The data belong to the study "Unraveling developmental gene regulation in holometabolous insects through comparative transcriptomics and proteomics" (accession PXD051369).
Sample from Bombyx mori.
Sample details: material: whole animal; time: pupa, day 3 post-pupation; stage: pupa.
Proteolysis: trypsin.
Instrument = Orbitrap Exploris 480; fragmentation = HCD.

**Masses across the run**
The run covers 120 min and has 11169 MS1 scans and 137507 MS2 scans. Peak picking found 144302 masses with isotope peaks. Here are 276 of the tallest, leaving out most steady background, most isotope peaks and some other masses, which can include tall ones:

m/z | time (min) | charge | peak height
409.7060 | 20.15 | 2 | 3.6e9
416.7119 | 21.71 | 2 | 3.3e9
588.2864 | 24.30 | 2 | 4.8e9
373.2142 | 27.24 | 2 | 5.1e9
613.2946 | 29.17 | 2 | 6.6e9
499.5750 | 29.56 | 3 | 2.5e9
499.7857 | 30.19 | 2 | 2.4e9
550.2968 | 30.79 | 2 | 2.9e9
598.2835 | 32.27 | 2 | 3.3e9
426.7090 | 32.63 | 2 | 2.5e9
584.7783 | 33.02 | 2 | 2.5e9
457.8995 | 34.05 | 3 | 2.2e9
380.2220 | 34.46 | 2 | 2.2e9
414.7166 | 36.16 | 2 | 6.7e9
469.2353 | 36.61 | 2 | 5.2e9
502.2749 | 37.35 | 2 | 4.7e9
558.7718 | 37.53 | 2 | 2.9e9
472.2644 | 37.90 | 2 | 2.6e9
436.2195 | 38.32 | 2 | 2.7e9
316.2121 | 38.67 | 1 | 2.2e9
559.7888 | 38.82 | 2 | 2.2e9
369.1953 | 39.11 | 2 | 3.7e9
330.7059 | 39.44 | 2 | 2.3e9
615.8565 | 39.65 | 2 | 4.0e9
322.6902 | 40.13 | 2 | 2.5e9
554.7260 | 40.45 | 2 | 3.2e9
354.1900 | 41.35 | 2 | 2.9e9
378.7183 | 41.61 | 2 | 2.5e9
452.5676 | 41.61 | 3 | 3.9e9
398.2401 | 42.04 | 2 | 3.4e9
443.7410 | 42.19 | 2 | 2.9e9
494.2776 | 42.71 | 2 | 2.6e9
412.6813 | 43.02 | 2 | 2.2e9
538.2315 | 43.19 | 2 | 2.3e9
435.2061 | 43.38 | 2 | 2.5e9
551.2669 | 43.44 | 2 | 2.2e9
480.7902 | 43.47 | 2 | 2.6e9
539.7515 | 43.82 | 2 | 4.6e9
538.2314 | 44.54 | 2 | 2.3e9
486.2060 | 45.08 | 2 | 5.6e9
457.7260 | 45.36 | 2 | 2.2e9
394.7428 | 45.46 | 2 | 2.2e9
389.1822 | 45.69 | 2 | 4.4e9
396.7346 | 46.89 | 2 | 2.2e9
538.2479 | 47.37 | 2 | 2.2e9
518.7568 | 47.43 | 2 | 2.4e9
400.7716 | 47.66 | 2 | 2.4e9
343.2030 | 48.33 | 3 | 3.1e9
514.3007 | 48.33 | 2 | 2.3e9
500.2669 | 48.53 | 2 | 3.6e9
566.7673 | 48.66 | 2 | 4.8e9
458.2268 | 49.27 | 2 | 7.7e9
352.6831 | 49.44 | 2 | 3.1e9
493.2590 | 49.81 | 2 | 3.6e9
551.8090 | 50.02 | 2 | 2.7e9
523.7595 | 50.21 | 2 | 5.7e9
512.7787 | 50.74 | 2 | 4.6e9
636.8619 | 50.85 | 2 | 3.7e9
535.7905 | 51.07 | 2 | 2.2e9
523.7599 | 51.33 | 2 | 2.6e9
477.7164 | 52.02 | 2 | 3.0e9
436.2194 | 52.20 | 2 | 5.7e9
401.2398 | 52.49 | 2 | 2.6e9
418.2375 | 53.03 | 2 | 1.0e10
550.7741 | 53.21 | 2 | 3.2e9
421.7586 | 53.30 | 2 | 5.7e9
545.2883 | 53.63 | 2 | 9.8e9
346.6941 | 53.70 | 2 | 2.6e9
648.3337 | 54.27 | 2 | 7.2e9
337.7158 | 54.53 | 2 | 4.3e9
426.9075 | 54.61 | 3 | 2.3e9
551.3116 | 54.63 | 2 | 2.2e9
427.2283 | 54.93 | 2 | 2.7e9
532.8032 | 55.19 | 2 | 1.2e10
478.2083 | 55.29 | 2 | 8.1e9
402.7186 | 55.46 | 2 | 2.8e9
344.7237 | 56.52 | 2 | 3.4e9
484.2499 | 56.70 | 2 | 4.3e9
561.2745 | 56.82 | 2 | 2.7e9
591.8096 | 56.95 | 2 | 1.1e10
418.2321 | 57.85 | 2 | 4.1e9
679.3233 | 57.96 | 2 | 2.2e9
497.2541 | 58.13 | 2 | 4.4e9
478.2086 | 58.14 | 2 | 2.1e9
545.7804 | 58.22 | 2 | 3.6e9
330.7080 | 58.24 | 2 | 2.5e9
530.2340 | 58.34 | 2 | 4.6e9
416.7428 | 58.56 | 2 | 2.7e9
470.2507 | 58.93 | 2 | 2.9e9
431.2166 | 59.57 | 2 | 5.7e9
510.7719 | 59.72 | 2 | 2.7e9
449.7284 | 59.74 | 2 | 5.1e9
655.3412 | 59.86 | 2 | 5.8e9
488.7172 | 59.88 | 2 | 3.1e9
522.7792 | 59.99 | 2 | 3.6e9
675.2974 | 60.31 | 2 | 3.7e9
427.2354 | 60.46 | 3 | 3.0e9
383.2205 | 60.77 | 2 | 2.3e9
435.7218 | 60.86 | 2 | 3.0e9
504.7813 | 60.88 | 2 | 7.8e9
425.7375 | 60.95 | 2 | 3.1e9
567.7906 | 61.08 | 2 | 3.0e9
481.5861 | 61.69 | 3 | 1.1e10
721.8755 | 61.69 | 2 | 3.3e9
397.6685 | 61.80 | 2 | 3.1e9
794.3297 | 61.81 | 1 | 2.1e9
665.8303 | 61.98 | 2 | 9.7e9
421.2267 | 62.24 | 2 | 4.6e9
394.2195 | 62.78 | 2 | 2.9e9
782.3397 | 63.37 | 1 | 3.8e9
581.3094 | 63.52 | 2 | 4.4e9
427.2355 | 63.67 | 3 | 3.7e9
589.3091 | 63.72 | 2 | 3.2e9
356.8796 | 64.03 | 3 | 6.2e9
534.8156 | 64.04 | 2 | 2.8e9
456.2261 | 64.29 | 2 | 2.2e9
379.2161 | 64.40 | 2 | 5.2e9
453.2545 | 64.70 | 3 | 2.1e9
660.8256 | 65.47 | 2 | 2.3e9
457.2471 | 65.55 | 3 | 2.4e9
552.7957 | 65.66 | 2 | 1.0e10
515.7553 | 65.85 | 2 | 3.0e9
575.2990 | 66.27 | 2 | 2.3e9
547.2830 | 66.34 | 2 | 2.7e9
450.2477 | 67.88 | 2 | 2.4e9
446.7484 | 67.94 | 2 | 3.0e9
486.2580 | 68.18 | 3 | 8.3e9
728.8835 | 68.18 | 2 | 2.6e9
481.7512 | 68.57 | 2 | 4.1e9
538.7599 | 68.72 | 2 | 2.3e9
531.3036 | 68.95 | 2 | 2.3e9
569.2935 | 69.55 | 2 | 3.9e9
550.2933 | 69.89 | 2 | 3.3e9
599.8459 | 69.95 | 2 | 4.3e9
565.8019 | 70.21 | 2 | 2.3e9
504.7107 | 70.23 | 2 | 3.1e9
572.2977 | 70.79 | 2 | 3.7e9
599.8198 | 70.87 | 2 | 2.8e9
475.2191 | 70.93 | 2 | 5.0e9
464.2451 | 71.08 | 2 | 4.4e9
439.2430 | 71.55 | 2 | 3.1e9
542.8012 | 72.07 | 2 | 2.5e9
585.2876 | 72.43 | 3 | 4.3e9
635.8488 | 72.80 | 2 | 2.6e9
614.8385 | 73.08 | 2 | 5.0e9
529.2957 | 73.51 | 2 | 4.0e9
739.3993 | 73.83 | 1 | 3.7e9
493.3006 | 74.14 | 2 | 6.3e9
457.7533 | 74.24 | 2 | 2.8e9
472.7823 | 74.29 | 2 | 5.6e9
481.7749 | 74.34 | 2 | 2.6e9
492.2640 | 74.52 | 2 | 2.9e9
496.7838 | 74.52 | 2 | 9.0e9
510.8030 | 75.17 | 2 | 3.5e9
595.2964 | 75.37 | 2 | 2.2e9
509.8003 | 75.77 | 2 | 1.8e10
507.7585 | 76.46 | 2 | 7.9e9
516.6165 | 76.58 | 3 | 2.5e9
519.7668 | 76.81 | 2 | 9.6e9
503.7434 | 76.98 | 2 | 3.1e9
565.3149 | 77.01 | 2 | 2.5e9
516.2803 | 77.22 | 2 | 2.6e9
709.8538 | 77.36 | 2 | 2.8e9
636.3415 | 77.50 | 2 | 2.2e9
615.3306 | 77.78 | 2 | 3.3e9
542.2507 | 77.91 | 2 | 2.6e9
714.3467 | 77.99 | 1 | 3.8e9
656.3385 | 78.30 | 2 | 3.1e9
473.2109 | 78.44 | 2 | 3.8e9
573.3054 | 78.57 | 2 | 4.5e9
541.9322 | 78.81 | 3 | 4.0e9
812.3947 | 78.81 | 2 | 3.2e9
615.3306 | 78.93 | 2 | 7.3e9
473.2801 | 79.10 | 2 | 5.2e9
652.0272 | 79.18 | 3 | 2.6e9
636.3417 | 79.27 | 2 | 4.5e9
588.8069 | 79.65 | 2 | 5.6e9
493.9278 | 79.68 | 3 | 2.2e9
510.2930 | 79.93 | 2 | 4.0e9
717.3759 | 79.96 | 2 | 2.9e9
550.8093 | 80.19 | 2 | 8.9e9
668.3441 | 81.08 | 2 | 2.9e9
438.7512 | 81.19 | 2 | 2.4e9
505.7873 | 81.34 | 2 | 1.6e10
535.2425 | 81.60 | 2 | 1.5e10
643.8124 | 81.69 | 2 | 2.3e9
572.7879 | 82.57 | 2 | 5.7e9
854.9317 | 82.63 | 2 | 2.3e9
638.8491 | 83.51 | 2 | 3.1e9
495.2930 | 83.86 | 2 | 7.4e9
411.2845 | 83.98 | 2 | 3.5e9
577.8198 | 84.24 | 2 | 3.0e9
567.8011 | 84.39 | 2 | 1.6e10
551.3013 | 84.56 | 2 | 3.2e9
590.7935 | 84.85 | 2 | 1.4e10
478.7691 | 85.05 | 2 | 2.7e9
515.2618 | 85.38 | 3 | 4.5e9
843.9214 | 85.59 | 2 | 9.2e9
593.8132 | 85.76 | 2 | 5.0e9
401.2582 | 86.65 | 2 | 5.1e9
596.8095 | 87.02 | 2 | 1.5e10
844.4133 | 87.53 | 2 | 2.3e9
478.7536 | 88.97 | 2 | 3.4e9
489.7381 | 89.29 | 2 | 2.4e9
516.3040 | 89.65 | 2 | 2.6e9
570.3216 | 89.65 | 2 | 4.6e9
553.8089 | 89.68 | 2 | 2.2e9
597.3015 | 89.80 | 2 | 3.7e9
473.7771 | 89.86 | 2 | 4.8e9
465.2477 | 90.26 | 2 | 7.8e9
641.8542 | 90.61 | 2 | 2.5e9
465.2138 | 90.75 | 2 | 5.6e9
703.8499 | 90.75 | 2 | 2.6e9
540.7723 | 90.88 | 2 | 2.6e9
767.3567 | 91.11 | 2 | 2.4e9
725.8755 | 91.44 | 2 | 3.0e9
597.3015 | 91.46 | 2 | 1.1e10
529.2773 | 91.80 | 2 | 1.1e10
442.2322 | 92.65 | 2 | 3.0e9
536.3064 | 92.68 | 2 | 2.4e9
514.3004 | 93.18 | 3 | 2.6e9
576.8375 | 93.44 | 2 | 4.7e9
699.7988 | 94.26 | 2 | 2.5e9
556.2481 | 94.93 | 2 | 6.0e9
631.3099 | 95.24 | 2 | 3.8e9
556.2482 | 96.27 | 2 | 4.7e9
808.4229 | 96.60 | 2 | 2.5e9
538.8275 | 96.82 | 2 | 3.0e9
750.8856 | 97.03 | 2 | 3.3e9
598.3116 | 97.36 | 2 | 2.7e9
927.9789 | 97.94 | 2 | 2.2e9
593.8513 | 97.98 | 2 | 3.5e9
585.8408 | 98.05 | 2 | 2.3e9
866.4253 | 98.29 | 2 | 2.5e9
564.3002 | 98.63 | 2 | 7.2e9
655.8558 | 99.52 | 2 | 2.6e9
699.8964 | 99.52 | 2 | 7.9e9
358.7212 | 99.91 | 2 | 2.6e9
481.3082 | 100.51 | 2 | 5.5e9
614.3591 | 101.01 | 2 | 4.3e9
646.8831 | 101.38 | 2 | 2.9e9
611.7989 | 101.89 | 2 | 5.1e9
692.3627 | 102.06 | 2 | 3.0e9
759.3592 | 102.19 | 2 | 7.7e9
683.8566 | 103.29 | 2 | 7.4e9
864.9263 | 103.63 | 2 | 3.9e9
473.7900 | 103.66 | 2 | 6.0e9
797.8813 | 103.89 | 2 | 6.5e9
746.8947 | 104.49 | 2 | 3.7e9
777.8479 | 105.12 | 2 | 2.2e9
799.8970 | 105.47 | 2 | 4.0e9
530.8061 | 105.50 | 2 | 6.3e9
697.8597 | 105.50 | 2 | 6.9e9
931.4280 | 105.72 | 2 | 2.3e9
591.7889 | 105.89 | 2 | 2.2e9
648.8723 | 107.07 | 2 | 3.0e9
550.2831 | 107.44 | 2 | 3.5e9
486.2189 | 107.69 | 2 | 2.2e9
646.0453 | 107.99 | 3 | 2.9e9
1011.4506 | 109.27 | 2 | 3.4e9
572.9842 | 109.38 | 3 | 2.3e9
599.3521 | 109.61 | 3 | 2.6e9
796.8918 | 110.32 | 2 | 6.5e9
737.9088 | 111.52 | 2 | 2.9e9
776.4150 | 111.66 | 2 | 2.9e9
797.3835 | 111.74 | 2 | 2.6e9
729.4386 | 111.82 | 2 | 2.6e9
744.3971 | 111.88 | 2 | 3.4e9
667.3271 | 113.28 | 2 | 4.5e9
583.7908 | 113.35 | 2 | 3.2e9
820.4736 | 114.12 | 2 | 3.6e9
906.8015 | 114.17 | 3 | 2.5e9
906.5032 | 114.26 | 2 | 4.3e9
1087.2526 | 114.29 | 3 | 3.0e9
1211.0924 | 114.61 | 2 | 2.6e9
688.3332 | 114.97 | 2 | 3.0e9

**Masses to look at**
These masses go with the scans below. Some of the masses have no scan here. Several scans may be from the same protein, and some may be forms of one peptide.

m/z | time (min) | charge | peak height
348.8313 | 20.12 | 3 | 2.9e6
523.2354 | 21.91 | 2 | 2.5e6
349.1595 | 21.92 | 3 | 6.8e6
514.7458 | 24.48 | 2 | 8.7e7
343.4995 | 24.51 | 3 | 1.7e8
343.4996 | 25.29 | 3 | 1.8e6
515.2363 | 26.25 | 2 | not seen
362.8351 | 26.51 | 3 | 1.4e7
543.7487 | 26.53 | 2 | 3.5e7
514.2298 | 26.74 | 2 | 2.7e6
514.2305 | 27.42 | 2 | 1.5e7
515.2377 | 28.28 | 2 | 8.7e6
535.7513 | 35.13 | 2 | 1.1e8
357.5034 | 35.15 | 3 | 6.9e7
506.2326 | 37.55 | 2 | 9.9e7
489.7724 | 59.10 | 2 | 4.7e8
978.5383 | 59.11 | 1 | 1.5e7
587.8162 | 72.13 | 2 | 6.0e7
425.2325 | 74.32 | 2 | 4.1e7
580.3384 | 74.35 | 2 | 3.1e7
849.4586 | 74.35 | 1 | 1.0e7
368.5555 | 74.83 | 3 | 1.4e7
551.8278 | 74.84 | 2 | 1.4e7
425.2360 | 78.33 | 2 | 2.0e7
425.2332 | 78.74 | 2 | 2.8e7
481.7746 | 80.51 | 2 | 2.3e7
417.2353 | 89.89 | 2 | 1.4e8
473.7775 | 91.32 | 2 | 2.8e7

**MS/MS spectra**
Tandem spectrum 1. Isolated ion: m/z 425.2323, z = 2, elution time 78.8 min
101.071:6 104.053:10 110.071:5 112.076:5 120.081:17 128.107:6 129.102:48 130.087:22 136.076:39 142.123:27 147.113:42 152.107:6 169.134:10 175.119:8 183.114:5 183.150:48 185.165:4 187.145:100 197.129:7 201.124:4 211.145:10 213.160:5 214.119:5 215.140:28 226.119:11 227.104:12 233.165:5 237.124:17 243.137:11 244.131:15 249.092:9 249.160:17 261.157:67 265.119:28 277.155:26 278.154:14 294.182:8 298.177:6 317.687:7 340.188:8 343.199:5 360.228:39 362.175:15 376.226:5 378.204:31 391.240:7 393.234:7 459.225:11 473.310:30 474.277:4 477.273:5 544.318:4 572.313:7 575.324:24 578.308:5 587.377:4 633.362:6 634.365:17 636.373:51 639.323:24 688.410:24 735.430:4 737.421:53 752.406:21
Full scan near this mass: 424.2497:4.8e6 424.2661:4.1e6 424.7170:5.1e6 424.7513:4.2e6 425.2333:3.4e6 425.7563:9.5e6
Assignment: PLTM[Oxidation]LMK, probability 0.99
Source protein: Transferrin (692564, O97158)
Interpreted peaks: {"104.053": "immonium M", "129.102": "y1-H2O", "130.087": "y1-NH3", "147.113": "y1", "183.150": "a2", "211.145": "b2", "278.154": "y2", "294.182": "b3-H2O", "391.240": "y3", "393.234": "prec-CH4SO(2+)", "459.225": "b4", "474.277": "y4-CH4SO", "544.318": "a5", "572.313": "b5", "575.324": "y5-CH4SO", "639.323": "y5", "688.410": "y6-CH4SO", "752.406": "y6"}

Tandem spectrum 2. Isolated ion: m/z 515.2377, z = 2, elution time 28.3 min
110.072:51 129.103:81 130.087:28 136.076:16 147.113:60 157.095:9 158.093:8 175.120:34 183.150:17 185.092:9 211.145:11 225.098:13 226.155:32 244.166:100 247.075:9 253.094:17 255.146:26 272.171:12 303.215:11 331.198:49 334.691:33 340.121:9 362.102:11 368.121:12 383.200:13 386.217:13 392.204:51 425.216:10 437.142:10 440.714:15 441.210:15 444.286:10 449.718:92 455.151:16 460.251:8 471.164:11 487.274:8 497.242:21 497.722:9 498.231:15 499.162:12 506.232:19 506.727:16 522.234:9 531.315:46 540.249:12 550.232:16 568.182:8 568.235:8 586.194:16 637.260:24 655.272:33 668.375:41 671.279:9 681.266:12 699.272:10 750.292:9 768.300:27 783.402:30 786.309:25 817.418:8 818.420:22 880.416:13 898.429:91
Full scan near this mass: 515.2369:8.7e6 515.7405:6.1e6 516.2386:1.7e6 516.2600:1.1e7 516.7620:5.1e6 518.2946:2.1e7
Assignment: MN[Deamidated]DHSISPK, probability 0.99
Source protein: Transferrin (692564, O97158)
Interpreted peaks: {"110.072": "immonium H", "129.103": "y1-H2O", "130.087": "y1-NH3", "147.113": "y1", "185.092": "internal-SP", "225.098": "internal-HS", "226.155": "y2-H2O", "244.166": "y2", "247.075": "b2", "253.094": "internal-DH", "331.198": "y3", "334.691": "y6(2+)", "362.102": "b3", "368.121": "internal-N[Deamidated]DH", "383.200": "y7-H2O(2+)", "392.204": "y7(2+)", "425.216": "internal-HSIS", "440.714": "y8-H2O(2+)", "444.286": "y4", "449.718": "y8(2+)", "455.151": "internal-N[Deamidated]DHS", "471.164": "a4", "499.162": "b4", "506.232": "prec-H2O(2+)", "506.727": "prec-NH3(2+)", "531.315": "y5", "568.182": "b5-H2O", "586.194": "b5", "668.375": "y6", "671.279": "a6", "681.266": "b6-H2O", "699.272": "b6", "768.300": "b7-H2O", "783.402": "y7", "786.309": "b7", "880.416": "y8-H2O", "898.429": "y8"}

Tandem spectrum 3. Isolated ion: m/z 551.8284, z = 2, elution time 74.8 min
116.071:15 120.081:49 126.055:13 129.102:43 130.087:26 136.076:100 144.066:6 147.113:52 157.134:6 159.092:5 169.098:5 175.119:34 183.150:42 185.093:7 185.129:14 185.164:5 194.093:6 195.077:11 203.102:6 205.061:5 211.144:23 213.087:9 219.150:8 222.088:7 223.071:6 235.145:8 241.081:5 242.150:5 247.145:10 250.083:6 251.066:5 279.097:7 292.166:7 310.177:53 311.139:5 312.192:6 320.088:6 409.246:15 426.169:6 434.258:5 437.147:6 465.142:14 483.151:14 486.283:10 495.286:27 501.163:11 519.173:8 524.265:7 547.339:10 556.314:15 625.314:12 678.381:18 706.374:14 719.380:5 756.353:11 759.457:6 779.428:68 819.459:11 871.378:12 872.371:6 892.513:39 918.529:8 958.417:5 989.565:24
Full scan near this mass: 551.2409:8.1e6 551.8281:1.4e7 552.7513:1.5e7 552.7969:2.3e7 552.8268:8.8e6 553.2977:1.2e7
Assignment: IPLTMLMKR, probability 0.99
Source protein: Transferrin (692564, O97158)
Interpreted peaks: {"175.119": "y1", "183.150": "a2", "211.144": "b2", "312.192": "internal-PLT", "434.258": "y3", "486.283": "y8-H2O(2+)", "495.286": "y8(2+)", "547.339": "y4", "556.314": "b5", "678.381": "y5", "779.428": "y6", "892.513": "y7", "989.565": "y8"}

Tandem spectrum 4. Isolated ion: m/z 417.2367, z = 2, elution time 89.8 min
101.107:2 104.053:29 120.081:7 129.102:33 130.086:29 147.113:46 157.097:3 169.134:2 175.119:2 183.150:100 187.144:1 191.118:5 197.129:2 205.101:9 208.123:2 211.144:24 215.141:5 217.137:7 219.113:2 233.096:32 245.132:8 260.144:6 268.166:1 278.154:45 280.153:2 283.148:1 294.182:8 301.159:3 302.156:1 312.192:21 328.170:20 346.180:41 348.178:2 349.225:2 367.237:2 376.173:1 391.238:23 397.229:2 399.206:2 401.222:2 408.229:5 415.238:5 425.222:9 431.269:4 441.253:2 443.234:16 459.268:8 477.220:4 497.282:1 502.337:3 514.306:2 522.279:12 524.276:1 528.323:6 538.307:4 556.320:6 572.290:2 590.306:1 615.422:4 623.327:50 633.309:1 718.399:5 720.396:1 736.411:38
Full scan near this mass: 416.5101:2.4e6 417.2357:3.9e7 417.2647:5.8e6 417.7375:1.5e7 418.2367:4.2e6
Relative to scan 1, this peptide measures about 15.99 Da lighter. Shared peaks include scan 1's b2, y1, y2 and y3. Shifted by that mass: that scan's b4 to 443.234, b5 to 556.320, y5 to 623.327, y6 to 736.411.
Assignment: PLTMLMK, probability 0.99
Source protein: Transferrin (692564, O97158)
Interpreted peaks: {"101.107": "immonium K", "104.053": "immonium M", "129.102": "y1-H2O", "130.086": "y1-NH3", "147.113": "y1", "183.150": "a2", "187.144": "internal-LT-CO", "197.129": "internal-LT-H2O", "205.101": "internal-TM-CO", "211.144": "b2", "215.141": "internal-LT", "217.137": "internal-ML-CO", "233.096": "internal-TM", "245.132": "internal-ML", "260.144": "y2-H2O", "278.154": "y2", "294.182": "b3-H2O", "312.192": "b3", "328.170": "internal-LTM-H2O", "346.180": "internal-LTM", "376.173": "internal-MLM", "391.238": "y3", "408.229": "prec-H2O(2+)", "415.238": "a4", "425.222": "b4-H2O", "443.234": "b4", "459.268": "internal-LTML", "477.220": "internal-TMLM", "522.279": "y4", "528.323": "a5", "538.307": "b5-H2O", "556.320": "b5", "623.327": "y5", "718.399": "y6-H2O", "736.411": "y6"}

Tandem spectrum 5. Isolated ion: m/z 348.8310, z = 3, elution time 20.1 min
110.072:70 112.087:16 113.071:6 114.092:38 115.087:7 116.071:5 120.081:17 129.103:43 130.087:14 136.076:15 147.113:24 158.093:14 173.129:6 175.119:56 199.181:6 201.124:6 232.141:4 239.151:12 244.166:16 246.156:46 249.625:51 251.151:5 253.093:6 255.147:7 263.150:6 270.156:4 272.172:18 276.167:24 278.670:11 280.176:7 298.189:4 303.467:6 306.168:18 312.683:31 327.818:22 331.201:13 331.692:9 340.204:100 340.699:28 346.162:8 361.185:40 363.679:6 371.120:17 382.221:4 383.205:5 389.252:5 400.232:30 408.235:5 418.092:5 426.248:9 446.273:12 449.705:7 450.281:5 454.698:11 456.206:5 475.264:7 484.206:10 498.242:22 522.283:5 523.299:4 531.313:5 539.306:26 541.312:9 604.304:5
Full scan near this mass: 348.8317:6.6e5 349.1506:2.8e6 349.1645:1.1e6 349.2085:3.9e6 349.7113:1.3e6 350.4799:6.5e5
Against scan 2, this peptide measures about 15.01 Da heavier. The peaks in common include scan 2's y1, y2, y3 and y5.
Assignment: M[Oxidation]NDHSISPK, probability 0.90
Source protein: Transferrin (692564, O97158)
Interpreted peaks: {"110.072": "immonium H", "129.103": "y1-H2O", "130.087": "y1-NH3", "147.113": "y1", "244.166": "y2", "331.201": "y3", "383.205": "y7-H2O(2+)", "531.313": "y5"}

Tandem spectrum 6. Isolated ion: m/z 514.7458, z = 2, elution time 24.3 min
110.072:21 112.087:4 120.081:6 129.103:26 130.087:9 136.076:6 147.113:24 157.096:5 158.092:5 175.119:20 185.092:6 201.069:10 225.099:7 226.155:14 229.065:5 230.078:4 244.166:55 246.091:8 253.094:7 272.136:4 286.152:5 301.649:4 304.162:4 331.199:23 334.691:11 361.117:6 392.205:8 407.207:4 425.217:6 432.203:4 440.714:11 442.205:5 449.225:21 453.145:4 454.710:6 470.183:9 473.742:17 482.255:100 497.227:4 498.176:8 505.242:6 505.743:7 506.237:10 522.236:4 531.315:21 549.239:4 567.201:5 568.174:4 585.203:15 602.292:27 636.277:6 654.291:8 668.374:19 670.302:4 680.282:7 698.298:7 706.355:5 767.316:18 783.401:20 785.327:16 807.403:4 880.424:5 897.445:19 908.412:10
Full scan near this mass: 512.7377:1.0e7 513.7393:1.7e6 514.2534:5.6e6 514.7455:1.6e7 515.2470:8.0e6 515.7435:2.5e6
Relative to scan 2, the neutral mass is about 0.98 Da lighter. Recurring here: scan 2's y1, y2, y3, y5, y6, y6(2+), y7 and y7(2+). Moved by the same mass: that scan's b2 to 246.091, b3 to 361.117, b4 to 498.176, b6 to 698.298, b7 to 785.327.
Assignment: MNDHSISPK, probability 0.99
Source protein: Transferrin (692564, O97158)
Interpreted peaks: {"110.072": "immonium H", "129.103": "y1-H2O", "130.087": "y1-NH3", "147.113": "y1", "157.096": "internal-SP-CO", "185.092": "internal-SP", "225.099": "internal-HS", "226.155": "y2-H2O", "229.065": "b2-NH3", "230.078": "internal-ND", "244.166": "y2", "246.091": "b2", "253.094": "internal-DH", "331.199": "y3", "334.691": "y6(2+)", "361.117": "b3", "392.205": "y7(2+)", "425.217": "internal-HSIS", "440.714": "y8-NH3(2+)", "449.225": "y8(2+)", "470.183": "a4", "498.176": "b4", "505.743": "prec-H2O(2+)", "506.237": "prec-NH3(2+)", "531.315": "y5", "567.201": "b5-H2O", "668.374": "y6", "670.302": "a6", "680.282": "b6-H2O", "698.298": "b6", "767.316": "b7-H2O", "783.401": "y7", "785.327": "b7", "880.424": "y8-NH3", "897.445": "y8"}

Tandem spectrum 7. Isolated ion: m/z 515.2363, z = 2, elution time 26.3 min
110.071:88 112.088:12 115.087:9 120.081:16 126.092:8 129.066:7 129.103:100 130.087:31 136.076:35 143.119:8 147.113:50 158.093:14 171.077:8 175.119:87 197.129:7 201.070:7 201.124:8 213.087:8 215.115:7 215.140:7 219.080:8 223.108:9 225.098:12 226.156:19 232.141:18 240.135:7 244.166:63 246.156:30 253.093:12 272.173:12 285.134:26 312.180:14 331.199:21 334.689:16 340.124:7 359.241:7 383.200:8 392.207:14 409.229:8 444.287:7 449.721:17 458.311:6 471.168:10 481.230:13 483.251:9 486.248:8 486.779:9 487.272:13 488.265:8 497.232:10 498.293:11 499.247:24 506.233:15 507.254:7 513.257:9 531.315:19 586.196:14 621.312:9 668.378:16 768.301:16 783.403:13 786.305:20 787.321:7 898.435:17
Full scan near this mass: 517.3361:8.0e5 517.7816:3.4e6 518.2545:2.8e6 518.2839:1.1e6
Same precursor as scan 2, but 2 min earlier. Shared peaks include scan 2's y4, y5, y6, y6(2+), y7, y7(2+), y8 and y8(2+).
Assignment: MN[Deamidated]DHSISPK, probability 0.99
Source protein: Transferrin (692564, O97158)
Interpreted peaks: {"110.071": "immonium H", "129.103": "y1-H2O", "130.087": "y1-NH3", "147.113": "y1", "219.080": "a2", "226.156": "y2-H2O", "244.166": "y2", "331.199": "y3", "334.689": "y6(2+)", "340.124": "internal-DHS", "383.200": "y7-H2O(2+)", "392.207": "y7(2+)", "444.287": "y4", "449.721": "y8(2+)", "506.233": "prec-H2O(2+)", "531.315": "y5", "586.196": "b5", "668.378": "y6", "768.301": "b7-H2O", "783.403": "y7", "786.305": "b7", "898.435": "y8"}

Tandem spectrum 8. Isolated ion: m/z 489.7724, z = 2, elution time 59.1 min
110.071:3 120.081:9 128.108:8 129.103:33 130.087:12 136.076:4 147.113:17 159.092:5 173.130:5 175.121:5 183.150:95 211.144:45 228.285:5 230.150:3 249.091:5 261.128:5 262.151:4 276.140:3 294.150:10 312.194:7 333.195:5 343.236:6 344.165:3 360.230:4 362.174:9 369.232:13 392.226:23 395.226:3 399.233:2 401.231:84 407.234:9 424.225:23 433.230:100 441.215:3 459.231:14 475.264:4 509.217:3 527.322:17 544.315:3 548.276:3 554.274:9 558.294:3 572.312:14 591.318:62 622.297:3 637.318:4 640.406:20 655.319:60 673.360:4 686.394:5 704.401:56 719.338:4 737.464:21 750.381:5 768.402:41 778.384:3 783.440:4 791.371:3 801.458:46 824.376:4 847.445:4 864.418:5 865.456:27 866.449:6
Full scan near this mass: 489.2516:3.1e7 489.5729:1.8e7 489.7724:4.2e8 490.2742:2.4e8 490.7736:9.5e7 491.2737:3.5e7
Relative to scan 1, the neutral mass is about 129.08 Da heavier. Shared peaks include that scan's y1. Moved by the same mass: that scan's y2 to 407.234 (y3 here), y5 to 768.402 (y6 here).
Assignment: IPLTM[Oxidation]LM[Oxidation]K, probability 0.99
Source protein: Transferrin (692564, O97158)
Interpreted peaks: {"129.103": "y1-H2O", "130.087": "y1-NH3", "147.113": "y1", "183.150": "a2", "211.144": "b2", "230.150": "y2-CH4SO", "249.091": "internal-TM[Oxidation]", "261.128": "internal-M[Oxidation]L", "276.140": "y2-H2O", "294.150": "y2", "312.194": "internal-PLT", "343.236": "y3-CH4SO", "344.165": "internal-LTM[Oxidation]-H2O", "362.174": "internal-LTM[Oxidation]", "401.231": "y7-CH4SO(2+)", "407.234": "y3", "424.225": "y7-H2O(2+)", "433.230": "y7(2+)", "459.231": "internal-PLTM[Oxidation]", "544.315": "a5", "554.274": "y4", "572.312": "b5", "591.318": "y5-CH4SO", "655.319": "y5", "704.401": "y6-CH4SO", "768.402": "y6", "801.458": "y7-CH4SO", "847.445": "y7-H2O", "865.456": "y7"}

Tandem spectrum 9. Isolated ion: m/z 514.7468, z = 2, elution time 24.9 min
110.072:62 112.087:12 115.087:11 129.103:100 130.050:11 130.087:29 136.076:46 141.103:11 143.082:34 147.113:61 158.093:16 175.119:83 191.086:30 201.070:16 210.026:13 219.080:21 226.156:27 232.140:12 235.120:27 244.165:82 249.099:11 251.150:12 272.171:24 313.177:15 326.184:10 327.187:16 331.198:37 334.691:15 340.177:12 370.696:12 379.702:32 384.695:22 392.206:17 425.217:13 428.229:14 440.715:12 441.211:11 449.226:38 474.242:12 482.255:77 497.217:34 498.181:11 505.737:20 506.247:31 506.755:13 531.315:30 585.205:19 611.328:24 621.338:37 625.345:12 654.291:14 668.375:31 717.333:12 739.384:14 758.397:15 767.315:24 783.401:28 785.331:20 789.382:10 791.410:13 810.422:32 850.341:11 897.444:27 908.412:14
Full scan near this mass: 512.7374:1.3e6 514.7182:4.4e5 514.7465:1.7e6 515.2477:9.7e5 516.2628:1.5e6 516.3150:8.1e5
The same precursor as scan 6. Recurring here: scan 6's y3, y5, y6, y6(2+), y7, y7(2+), y8 and y8(2+).
Assignment: MNDHSISPK, probability 0.99
Source protein: Transferrin (692564, O97158)
Interpreted peaks: {"110.072": "immonium H", "129.103": "y1-H2O", "130.087": "y1-NH3", "147.113": "y1", "226.156": "y2-H2O", "244.165": "y2", "331.198": "y3", "334.691": "y6(2+)", "392.206": "y7(2+)", "425.217": "internal-HSIS", "440.715": "y8-NH3(2+)", "449.226": "y8(2+)", "498.181": "b4", "505.737": "prec-H2O(2+)", "531.315": "y5", "585.205": "b5", "668.375": "y6", "767.315": "b7-H2O", "783.401": "y7", "785.331": "b7", "897.444": "y8"}

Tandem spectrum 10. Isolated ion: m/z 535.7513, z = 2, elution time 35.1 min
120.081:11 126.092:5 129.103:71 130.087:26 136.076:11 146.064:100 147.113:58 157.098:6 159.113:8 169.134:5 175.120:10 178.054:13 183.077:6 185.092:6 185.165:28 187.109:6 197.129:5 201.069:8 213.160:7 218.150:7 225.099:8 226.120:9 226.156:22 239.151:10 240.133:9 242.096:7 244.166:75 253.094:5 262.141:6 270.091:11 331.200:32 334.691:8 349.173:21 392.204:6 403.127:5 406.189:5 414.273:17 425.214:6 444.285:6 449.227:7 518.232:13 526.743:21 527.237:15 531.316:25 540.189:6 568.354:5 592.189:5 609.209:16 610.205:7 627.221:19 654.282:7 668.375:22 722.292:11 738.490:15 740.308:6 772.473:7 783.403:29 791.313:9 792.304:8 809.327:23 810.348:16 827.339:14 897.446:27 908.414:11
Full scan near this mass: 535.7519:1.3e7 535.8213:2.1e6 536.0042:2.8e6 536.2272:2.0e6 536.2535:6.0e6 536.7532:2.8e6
Relative to scan 5, this peptide measures about 26.02 Da heavier. Shared peaks include scan 5's y1, y2, y3 and y5.
Assignment: [Delta:H(2)C(2)]-M[Oxidation]NDHSISPK, probability 0.90
Source protein: Transferrin (692564, O97158)
Interpreted peaks: {"129.103": "y1-H2O", "130.087": "y1-NH3", "146.064": "a1", "147.113": "y1", "157.098": "internal-SP-CO", "185.092": "internal-SP", "225.099": "internal-HS", "226.156": "y2-H2O", "244.166": "y2", "253.094": "internal-DH", "270.091": "b2-H2O", "331.200": "y3", "334.691": "y6(2+)", "392.204": "y7(2+)", "403.127": "b3", "425.214": "internal-HSIS", "444.285": "y4", "449.227": "y8(2+)", "526.743": "prec-H2O(2+)", "527.237": "prec-NH3(2+)", "531.316": "y5", "540.189": "b4", "609.209": "b5-H2O", "627.221": "b5", "668.375": "y6", "722.292": "b6-H2O", "740.308": "b6", "783.403": "y7", "809.327": "b7-H2O", "827.339": "b7", "897.446": "y8"}

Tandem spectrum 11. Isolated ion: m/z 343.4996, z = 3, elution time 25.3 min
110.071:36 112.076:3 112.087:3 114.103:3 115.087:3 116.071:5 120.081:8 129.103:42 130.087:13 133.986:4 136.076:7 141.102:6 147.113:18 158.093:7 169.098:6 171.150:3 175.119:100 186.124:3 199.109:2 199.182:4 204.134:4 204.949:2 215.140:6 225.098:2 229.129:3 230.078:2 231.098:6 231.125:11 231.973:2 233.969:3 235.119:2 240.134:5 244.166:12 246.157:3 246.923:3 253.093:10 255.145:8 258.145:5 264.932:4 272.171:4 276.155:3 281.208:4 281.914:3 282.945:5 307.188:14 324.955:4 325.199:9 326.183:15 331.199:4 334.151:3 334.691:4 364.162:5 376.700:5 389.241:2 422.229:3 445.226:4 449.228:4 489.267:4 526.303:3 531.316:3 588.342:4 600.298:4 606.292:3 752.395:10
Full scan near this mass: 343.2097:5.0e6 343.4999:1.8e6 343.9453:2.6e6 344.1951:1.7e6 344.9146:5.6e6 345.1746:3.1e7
The same neutral mass as scan 6, in a different charge state. Shared peaks include scan 6's y1, y2, y3, y5, y6(2+) and y8(2+).
Assignment: MNDHSISPK, probability 0.99
Source protein: Transferrin (692564, O97158)
Interpreted peaks: {"110.071": "immonium H", "129.103": "y1-H2O", "130.087": "y1-NH3", "147.113": "y1", "244.166": "y2", "331.199": "y3", "334.691": "y6(2+)", "449.228": "y8(2+)", "531.316": "y5"}

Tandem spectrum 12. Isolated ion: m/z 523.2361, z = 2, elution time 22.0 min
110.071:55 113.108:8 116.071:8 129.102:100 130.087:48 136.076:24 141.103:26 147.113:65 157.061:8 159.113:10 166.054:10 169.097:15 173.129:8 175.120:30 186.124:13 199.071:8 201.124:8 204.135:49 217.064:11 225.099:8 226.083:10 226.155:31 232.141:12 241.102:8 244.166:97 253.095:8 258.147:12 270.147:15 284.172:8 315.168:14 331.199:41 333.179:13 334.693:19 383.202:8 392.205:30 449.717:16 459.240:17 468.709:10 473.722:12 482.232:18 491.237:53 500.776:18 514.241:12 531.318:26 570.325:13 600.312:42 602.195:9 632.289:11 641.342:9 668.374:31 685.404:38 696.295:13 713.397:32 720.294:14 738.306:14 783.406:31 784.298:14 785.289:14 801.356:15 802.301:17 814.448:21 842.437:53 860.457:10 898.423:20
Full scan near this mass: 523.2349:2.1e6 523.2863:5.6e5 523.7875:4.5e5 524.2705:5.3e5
Compared with scan 5, the neutral mass is about 0.99 Da heavier. Recurring here: scan 5's y1, y2, y3 and y5.
Assignment: M[Oxidation]N[Deamidated]DHSISPK, probability 0.99
Source protein: Transferrin (692564, O97158)
Interpreted peaks: {"110.071": "immonium H", "129.102": "y1-H2O", "130.087": "y1-NH3", "147.113": "y1", "199.071": "b2-CH4SO", "226.155": "y2-H2O", "244.166": "y2", "331.199": "y3", "334.693": "y6(2+)", "383.202": "y7-H2O(2+)", "392.205": "y7(2+)", "449.717": "y8(2+)", "491.237": "prec-CH4SO(2+)", "531.318": "y5", "602.195": "b5", "668.374": "y6", "738.306": "b7-CH4SO", "783.406": "y7", "784.298": "b7-H2O", "785.289": "b7-NH3", "802.301": "b7", "898.423": "y8"}

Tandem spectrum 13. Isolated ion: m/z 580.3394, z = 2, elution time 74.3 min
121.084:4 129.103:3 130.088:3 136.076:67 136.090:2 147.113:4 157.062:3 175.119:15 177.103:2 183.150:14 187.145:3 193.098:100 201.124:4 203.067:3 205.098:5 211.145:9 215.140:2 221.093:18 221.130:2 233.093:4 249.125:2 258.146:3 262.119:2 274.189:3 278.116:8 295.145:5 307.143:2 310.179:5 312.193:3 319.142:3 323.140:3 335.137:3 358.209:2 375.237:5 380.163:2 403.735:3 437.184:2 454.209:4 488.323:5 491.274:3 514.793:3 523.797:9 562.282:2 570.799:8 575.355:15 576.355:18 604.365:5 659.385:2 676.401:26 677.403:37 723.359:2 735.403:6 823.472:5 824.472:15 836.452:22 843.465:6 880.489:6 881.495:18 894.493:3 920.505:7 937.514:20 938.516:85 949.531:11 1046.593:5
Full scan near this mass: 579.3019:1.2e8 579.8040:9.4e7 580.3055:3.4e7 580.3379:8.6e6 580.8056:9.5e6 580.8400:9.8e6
Relative to scan 3, the neutral mass is about 57.02 Da heavier. The peaks in common include scan 3's b2 and y1. Moved by the same mass: that scan's y3 to 491.274, y4 to 604.365, y5 to 735.403, y6 to 836.452, y7 to 949.531.
Assignment: IPLTMLMK[Carbamidomethyl]R, probability 0.50 / IPLTMLM[Carbamidomethyl]KR, probability 0.20
Source protein: Transferrin (692564, O97158), if the peptide is right
Interpreted peaks for the leading candidate: {"175.119": "y1", "183.150": "a2", "211.145": "b2", "491.274": "y3", "514.793": "y8-H2O(2+)", "523.797": "y8(2+)", "604.365": "y4", "735.403": "y5", "836.452": "y6", "949.531": "y7", "1046.593": "y8"}

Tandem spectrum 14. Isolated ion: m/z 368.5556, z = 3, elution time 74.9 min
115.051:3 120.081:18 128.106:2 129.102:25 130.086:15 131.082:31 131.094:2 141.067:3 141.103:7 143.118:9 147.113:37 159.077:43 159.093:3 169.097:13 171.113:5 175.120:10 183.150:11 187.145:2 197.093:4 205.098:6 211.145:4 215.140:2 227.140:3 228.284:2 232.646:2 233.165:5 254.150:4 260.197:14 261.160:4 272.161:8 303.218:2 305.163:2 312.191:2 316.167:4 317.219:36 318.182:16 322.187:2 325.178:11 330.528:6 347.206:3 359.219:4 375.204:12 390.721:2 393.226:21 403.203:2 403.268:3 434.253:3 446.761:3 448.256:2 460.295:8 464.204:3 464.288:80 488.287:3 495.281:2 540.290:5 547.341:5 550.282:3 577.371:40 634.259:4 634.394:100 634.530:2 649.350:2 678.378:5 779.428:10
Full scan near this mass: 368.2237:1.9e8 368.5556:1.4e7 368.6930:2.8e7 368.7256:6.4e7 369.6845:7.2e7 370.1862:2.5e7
Assignment: IPLTMLMKR at M+1, probability 0.90
Source protein: Transferrin (692564, O97158)
Interpreted peaks: {"175.120": "y1", "183.150": "a2", "211.145": "b2", "303.218": "y2", "330.528": "y8(3+)", "434.253": "y3", "446.761": "y7(2+)", "495.281": "y8(2+)", "547.341": "y4", "678.378": "y5", "779.428": "y6"}

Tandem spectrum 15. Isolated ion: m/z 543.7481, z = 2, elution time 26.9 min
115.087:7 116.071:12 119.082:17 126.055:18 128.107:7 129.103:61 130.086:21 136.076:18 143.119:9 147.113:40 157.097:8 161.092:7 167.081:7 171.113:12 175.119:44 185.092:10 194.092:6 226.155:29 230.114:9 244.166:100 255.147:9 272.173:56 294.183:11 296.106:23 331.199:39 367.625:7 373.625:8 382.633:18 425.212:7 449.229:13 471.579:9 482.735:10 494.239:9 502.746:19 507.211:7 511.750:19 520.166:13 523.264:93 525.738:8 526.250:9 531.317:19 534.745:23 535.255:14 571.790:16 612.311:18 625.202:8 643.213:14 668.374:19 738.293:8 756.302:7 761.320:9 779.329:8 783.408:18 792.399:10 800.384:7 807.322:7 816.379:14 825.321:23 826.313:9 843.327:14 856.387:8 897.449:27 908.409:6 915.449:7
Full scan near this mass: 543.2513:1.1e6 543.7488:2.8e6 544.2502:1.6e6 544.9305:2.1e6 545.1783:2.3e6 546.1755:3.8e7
Compared with scan 5, the neutral mass is about 42.01 Da heavier. The peaks in common include scan 5's y1, y2, y3 and y5.
Assignment: [Acetyl]-M[Oxidation]NDHSISPK, probability 0.90
Source protein: Transferrin (692564, O97158)
Interpreted peaks: {"129.103": "y1-H2O", "130.086": "y1-NH3", "147.113": "y1", "226.155": "y2-H2O", "244.166": "y2", "331.199": "y3", "449.229": "y8(2+)", "511.750": "prec-CH4SO(2+)", "531.317": "y5", "534.745": "prec-H2O(2+)", "625.202": "b5-H2O", "643.213": "b5", "668.374": "y6", "738.293": "b6-H2O", "756.302": "b6", "779.329": "b7-CH4SO", "783.408": "y7", "825.321": "b7-H2O", "826.313": "b7-NH3", "843.327": "b7", "897.449": "y8"}

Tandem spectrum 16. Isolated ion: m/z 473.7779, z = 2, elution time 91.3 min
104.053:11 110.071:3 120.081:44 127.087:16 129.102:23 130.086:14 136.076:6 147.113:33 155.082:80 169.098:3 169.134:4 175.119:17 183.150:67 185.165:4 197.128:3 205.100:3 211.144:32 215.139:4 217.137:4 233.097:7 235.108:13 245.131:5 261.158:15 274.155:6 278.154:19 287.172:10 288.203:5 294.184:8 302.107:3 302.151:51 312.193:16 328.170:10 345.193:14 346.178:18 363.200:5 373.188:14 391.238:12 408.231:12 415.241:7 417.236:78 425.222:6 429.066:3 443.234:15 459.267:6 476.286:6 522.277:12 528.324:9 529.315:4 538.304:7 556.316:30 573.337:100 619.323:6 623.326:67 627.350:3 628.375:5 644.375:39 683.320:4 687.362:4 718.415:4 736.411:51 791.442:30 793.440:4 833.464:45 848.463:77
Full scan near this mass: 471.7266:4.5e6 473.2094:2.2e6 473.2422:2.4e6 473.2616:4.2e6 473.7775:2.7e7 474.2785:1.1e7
Against scan 8, the neutral mass is about 31.99 Da lighter. Shared peaks include scan 8's b2 and y1. Shifted by that mass, divided by the ion's charge: scan 8's y4 to 522.277, y5 to 623.326, y6 to 736.411, y7 to 833.464, y7(2+) to 417.236.
Assignment: IPLTMLMK, probability 0.99
Source protein: Transferrin (692564, O97158)
Interpreted peaks: {"104.053": "immonium M", "129.102": "y1-H2O", "130.086": "y1-NH3", "147.113": "y1", "183.150": "a2", "211.144": "b2", "278.154": "y2", "294.184": "internal-PLT-H2O", "312.193": "internal-PLT", "328.170": "internal-LTM-H2O", "346.178": "internal-LTM", "391.238": "y3", "408.231": "y7-H2O(2+)", "417.236": "y7(2+)", "443.234": "internal-PLTM", "459.267": "internal-LTML", "522.277": "y4", "528.324": "a5", "538.304": "b5-H2O", "556.316": "b5", "623.326": "y5", "687.362": "internal-PLTMLM", "736.411": "y6", "833.464": "y7"}

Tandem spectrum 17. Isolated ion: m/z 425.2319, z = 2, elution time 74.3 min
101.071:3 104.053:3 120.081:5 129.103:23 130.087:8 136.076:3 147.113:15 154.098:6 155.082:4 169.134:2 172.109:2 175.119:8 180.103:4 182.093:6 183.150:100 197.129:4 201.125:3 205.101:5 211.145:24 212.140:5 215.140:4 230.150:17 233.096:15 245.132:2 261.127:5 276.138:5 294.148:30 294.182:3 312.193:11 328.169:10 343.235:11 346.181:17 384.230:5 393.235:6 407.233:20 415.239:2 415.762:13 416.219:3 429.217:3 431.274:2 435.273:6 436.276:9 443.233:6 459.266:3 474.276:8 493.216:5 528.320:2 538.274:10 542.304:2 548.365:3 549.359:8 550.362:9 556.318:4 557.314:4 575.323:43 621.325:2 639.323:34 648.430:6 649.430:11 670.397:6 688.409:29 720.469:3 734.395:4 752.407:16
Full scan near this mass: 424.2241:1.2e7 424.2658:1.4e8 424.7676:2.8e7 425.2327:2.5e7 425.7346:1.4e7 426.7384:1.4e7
The same precursor as scan 1, but 5 min earlier. A modification may sit on another residue here, which would move the fragments between the two sites. Shared peaks include that scan's b2, y1, y5 and y6.
Assignment: PLTMLM[Oxidation]K, probability 0.99
Source protein: Transferrin (692564, O97158)
Interpreted peaks: {"104.053": "immonium M", "129.103": "y1-H2O", "130.087": "y1-NH3", "147.113": "y1", "183.150": "a2", "197.129": "internal-LT-H2O", "205.101": "internal-TM-CO", "211.145": "b2", "215.140": "internal-LT", "230.150": "y2-CH4SO", "233.096": "internal-TM", "245.132": "internal-ML", "261.127": "y4-NH3(2+)", "276.138": "y2-H2O", "294.148": "y2", "294.182": "b3-H2O", "312.193": "b3", "328.169": "internal-LTM-H2O", "343.235": "y3-CH4SO", "346.181": "internal-LTM", "393.235": "prec-CH4SO(2+)", "407.233": "y3", "415.239": "a4", "443.233": "b4", "459.266": "internal-LTML", "474.276": "y4-CH4SO", "493.216": "internal-TMLM[Oxidation]", "528.320": "a5", "538.274": "y4", "556.318": "b5", "575.323": "y5-CH4SO", "639.323": "y5", "688.409": "y6-CH4SO", "734.395": "y6-H2O", "752.407": "y6"}

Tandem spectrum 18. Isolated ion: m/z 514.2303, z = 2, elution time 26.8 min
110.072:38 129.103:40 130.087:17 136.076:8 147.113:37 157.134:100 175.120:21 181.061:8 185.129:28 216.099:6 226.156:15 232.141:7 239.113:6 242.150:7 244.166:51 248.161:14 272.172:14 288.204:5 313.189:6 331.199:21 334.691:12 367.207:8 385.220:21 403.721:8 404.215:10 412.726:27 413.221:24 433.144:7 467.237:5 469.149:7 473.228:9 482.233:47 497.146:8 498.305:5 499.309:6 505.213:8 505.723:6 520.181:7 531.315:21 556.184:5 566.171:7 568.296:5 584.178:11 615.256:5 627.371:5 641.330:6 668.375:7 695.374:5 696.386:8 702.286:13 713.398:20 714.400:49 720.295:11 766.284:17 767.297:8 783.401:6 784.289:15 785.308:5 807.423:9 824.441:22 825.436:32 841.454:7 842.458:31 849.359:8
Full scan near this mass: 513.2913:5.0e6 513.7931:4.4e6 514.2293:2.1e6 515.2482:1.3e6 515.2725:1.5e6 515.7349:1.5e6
Against scan 5, this peptide measures about 17.03 Da lighter. Recurring here: scan 5's y1, y2, y3 and y5.
Assignment: M[Oxidation]N[Ammonia-loss]DHSISPK, probability 0.90
Source protein: Transferrin (692564, O97158)
Interpreted peaks: {"110.072": "immonium H", "129.103": "y1-H2O", "130.087": "y1-NH3", "147.113": "y1", "181.061": "b2-CH4SO", "226.156": "y2-H2O", "244.166": "y2", "313.189": "y3-H2O", "331.199": "y3", "334.691": "y6(2+)", "433.144": "b4-CH4SO", "469.149": "a4", "482.233": "prec-CH4SO(2+)", "497.146": "b4", "505.723": "prec-NH3(2+)", "520.181": "b5-CH4SO", "531.315": "y5", "556.184": "a5", "566.171": "b5-H2O", "584.178": "b5", "668.375": "y6", "720.295": "b7-CH4SO", "766.284": "b7-H2O", "783.401": "y7", "784.289": "b7"}

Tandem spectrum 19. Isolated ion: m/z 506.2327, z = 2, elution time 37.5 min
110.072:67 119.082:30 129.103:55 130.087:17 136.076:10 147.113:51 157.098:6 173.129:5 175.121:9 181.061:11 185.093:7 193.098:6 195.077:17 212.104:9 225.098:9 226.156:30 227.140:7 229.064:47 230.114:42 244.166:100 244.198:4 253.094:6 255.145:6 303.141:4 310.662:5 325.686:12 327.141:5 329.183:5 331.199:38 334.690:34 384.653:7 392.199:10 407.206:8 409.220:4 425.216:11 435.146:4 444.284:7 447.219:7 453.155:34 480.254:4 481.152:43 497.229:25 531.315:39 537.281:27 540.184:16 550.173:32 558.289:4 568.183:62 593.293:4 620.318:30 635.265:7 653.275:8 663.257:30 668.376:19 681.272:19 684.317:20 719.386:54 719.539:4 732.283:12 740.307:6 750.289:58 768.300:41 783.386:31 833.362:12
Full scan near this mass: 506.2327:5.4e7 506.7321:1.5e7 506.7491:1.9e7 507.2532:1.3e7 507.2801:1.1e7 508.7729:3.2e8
Against scan 18, this peptide measures about 16.00 Da lighter. Shared peaks include scan 18's y1, y2, y3, y5, y6 and y6(2+). Shifted by that mass: scan 18's b4 to 481.152, b5 to 568.183, b7 to 768.300.
Assignment: MN[Ammonia-loss]DHSISPK, probability 0.75
Source protein: Transferrin (692564, O97158), if the peptide is right
Interpreted peaks: {"110.072": "immonium H", "129.103": "y1-H2O", "130.087": "y1-NH3", "147.113": "y1", "157.098": "internal-SP-CO", "185.093": "internal-SP", "225.098": "internal-HS", "226.156": "y2-H2O", "227.140": "y2-NH3", "229.064": "b2", "244.166": "y2", "253.094": "internal-DH", "325.686": "y6-H2O(2+)", "331.199": "y3", "334.690": "y6(2+)", "384.653": "b7(2+)", "425.216": "internal-HSIS", "444.284": "y4", "453.155": "a4", "481.152": "b4", "497.229": "prec-H2O(2+)", "531.315": "y5", "540.184": "a5", "550.173": "b5-H2O", "568.183": "b5", "653.275": "a6", "663.257": "b6-H2O", "668.376": "y6", "681.272": "b6", "740.307": "a7", "750.289": "b7-H2O", "768.300": "b7"}

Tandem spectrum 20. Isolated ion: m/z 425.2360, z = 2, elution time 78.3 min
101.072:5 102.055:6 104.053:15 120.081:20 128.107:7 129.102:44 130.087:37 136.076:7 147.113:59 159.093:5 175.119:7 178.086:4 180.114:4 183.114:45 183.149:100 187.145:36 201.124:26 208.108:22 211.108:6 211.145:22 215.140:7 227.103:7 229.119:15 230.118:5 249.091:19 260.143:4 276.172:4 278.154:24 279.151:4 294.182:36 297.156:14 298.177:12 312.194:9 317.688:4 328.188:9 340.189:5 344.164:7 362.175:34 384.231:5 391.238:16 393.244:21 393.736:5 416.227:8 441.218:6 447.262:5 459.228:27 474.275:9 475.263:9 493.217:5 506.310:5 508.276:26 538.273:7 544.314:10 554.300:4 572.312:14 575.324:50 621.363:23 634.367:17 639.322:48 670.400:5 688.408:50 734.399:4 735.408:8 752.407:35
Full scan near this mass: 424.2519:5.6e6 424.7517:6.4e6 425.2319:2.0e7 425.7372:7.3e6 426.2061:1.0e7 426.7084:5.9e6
Same precursor as scan 1. Recurring here: that scan's b2, b4, b5, y1, y2, y3, y5 and y6.
Assignment: PLTM[Oxidation]LMK, probability 0.90
Source protein: Transferrin (692564, O97158)
Interpreted peaks: {"104.053": "immonium M", "129.102": "y1-H2O", "130.087": "y1-NH3", "147.113": "y1", "183.149": "a2", "187.145": "internal-LT-CO", "211.145": "b2", "215.140": "internal-LT", "249.091": "internal-TM[Oxidation]", "260.143": "y2-H2O", "278.154": "y2", "294.182": "b3-H2O", "312.194": "b3", "344.164": "internal-LTM[Oxidation]-H2O", "362.175": "internal-LTM[Oxidation]", "391.238": "y3", "416.227": "prec-H2O(2+)", "441.218": "b4-H2O", "459.228": "b4", "474.275": "y4-CH4SO", "475.263": "internal-LTM[Oxidation]L", "493.217": "internal-TM[Oxidation]LM", "538.273": "y4", "544.314": "a5", "554.300": "b5-H2O", "572.312": "b5", "575.324": "y5-CH4SO", "639.322": "y5", "688.408": "y6-CH4SO", "734.399": "y6-H2O", "752.407": "y6"}

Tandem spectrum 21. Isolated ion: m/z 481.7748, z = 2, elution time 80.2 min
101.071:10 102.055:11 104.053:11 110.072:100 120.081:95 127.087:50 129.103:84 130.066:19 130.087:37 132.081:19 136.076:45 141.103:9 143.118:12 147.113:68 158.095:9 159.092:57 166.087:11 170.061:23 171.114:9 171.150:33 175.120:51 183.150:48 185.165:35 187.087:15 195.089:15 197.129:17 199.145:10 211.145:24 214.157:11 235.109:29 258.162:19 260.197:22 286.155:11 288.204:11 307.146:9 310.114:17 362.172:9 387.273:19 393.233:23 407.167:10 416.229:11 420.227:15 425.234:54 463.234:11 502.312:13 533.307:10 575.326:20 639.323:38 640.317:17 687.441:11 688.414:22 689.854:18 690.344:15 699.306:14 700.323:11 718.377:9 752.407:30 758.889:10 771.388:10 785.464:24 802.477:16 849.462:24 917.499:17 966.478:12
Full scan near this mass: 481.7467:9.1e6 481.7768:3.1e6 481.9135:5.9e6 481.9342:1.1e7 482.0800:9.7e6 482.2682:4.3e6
Relative to scan 8, this peptide measures about 16.00 Da lighter. Recurring here: scan 8's b2 and y1. Shifted by that mass, divided by the ion's charge: that scan's y5 to 639.323, y6 to 752.407, y7 to 849.462, y7(2+) to 425.234.
Assignment: IPLTMLM[Oxidation]K, probability 0.50 / IPLTM[Oxidation]LMK, probability 0.45
Source protein: Transferrin (692564, O97158)
Interpreted peaks for the leading candidate: {"104.053": "immonium M", "129.103": "y1-H2O", "130.087": "y1-NH3", "147.113": "y1", "183.150": "a2", "211.145": "b2", "393.233": "y7-CH4SO(2+)", "416.229": "y7-H2O(2+)", "425.234": "y7(2+)", "575.326": "y5-CH4SO", "639.323": "y5", "688.414": "y6-CH4SO", "752.407": "y6", "785.464": "y7-CH4SO", "849.462": "y7"}

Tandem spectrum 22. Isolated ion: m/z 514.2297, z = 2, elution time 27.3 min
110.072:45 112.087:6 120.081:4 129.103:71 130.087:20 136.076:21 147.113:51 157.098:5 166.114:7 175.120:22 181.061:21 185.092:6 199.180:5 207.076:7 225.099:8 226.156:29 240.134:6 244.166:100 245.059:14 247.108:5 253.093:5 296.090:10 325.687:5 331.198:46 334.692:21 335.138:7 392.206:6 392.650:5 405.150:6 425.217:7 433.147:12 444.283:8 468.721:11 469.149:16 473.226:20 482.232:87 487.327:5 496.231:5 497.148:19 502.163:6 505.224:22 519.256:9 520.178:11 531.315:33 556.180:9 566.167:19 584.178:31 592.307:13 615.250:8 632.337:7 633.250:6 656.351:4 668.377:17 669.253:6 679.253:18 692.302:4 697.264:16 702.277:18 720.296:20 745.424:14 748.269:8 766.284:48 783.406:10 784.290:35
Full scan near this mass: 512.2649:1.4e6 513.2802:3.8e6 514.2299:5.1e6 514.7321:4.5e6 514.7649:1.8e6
The same precursor as scan 18. Shared peaks include scan 18's b7, y1, y2, y3, y5, y6, y6(2+) and y7.
Assignment: M[Oxidation]N[Ammonia-loss]DHSISPK, probability 0.90
Source protein: Transferrin (692564, O97158)
Interpreted peaks: {"110.072": "immonium H", "129.103": "y1-H2O", "130.087": "y1-NH3", "147.113": "y1", "157.098": "internal-SP-CO", "181.061": "b2-CH4SO", "185.092": "internal-SP", "225.099": "internal-HS", "226.156": "y2-H2O", "244.166": "y2", "245.059": "b2", "253.093": "internal-DH", "296.090": "b3-CH4SO", "325.687": "y6-H2O(2+)", "331.198": "y3", "334.692": "y6(2+)", "392.206": "y7(2+)", "392.650": "b7(2+)", "425.217": "internal-HSIS", "433.147": "b4-CH4SO", "444.283": "y4", "469.149": "a4", "482.232": "prec-CH4SO(2+)", "497.148": "b4", "505.224": "prec-H2O(2+)", "520.178": "b5-CH4SO", "531.315": "y5", "556.180": "a5", "566.167": "b5-H2O", "584.178": "b5", "668.377": "y6", "679.253": "b6-H2O", "697.264": "b6", "720.296": "b7-CH4SO", "766.284": "b7-H2O", "783.406": "y7", "784.290": "b7"}

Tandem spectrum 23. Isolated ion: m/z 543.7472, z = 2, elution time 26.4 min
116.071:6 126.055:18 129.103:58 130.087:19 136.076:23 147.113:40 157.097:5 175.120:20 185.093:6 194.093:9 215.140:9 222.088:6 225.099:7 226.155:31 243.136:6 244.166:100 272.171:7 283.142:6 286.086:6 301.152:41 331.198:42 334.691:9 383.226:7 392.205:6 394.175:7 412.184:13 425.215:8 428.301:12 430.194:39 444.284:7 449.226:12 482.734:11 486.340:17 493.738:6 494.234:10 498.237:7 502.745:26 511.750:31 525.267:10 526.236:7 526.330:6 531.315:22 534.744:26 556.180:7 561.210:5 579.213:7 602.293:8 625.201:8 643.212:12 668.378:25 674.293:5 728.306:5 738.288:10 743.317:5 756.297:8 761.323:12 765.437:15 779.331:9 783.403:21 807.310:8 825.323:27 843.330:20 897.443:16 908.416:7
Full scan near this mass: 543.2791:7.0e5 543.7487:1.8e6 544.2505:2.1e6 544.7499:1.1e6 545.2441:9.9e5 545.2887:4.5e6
Same precursor as scan 15. Recurring here: that scan's y1, y2, y3, y5, y6, y7, y8 and y8(2+).
Assignment: [Acetyl]-M[Oxidation]NDHSISPK, probability 0.90
Source protein: Transferrin (692564, O97158)
Interpreted peaks: {"129.103": "y1-H2O", "130.087": "y1-NH3", "147.113": "y1", "157.097": "internal-SP-CO", "185.093": "internal-SP", "225.099": "internal-HS", "226.155": "y2-H2O", "244.166": "y2", "286.086": "b2-H2O", "331.198": "y3", "334.691": "y6(2+)", "392.205": "y7(2+)", "425.215": "internal-HSIS", "444.284": "y4", "449.226": "y8(2+)", "511.750": "prec-CH4SO(2+)", "531.315": "y5", "534.744": "prec-H2O(2+)", "556.180": "b4", "579.213": "b5-CH4SO", "625.201": "b5-H2O", "643.212": "b5", "668.378": "y6", "728.306": "a6", "738.288": "b6-H2O", "756.297": "b6", "779.331": "b7-CH4SO", "783.403": "y7", "825.323": "b7-H2O", "843.330": "b7", "897.443": "y8"}

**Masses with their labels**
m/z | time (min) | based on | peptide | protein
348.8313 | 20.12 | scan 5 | M[Oxidation]NDHSISPK | Transferrin (O97158)
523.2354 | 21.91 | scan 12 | M[Oxidation]N[Deamidated]DHSISPK | Transferrin (O97158)
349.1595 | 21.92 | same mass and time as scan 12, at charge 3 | M[Oxidation]N[Deamidated]DHSISPK | Transferrin (O97158)
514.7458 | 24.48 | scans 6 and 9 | MNDHSISPK | Transferrin (O97158)
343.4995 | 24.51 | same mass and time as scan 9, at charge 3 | MNDHSISPK | Transferrin (O97158)
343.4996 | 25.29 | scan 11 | MNDHSISPK | Transferrin (O97158)
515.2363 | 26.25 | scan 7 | MN[Deamidated]DHSISPK | Transferrin (O97158)
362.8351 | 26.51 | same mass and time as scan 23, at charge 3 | [Acetyl]-M[Oxidation]NDHSISPK | Transferrin (O97158)
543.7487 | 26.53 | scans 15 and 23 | [Acetyl]-M[Oxidation]NDHSISPK | Transferrin (O97158)
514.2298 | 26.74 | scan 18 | M[Oxidation]N[Ammonia-loss]DHSISPK | Transferrin (O97158)
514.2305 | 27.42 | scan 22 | M[Oxidation]N[Ammonia-loss]DHSISPK | Transferrin (O97158)
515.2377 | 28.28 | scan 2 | MN[Deamidated]DHSISPK | Transferrin (O97158)
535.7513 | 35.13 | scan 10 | [Delta:H(2)C(2)]-M[Oxidation]NDHSISPK | Transferrin (O97158)
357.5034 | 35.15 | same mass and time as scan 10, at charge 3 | [Delta:H(2)C(2)]-M[Oxidation]NDHSISPK | Transferrin (O97158)
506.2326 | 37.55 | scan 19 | MN[Ammonia-loss]DHSISPK (uncertain) | Transferrin (O97158), if the peptide is right
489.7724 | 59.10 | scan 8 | IPLTM[Oxidation]LM[Oxidation]K | Transferrin (O97158)
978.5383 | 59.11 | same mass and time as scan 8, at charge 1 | IPLTM[Oxidation]LM[Oxidation]K | Transferrin (O97158)
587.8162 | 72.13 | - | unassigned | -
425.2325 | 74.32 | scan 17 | PLTMLM[Oxidation]K | Transferrin (O97158)
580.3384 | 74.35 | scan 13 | IPLTMLMK[Carbamidomethyl]R (uncertain) | Transferrin (O97158), if the peptide is right
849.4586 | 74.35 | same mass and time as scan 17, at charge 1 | PLTMLM[Oxidation]K | Transferrin (O97158)
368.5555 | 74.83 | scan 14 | IPLTMLMKR at M+1 | Transferrin (O97158)
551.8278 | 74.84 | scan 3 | IPLTMLMKR | Transferrin (O97158)
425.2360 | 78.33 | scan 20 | PLTM[Oxidation]LMK | Transferrin (O97158)
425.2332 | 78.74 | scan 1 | PLTM[Oxidation]LMK | Transferrin (O97158)
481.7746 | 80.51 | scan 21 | IPLTMLM[Oxidation]K (site uncertain) | Transferrin (O97158)
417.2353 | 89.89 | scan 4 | PLTMLMK | Transferrin (O97158)
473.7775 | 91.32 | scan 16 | IPLTMLMK | Transferrin (O97158)

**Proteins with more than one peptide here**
- Scans 1, 2, 3, 4, 5, 6, 7, 8, 9, 10, 11, 12, 14, 15, 16, 17, 18, 20, 21, 22 and 23: 4 peptides of Transferrin (692564, O97158). These scans cover residues 144-152 and 158-166 of its 681 residues. Scans 13 and 19 may belong here too.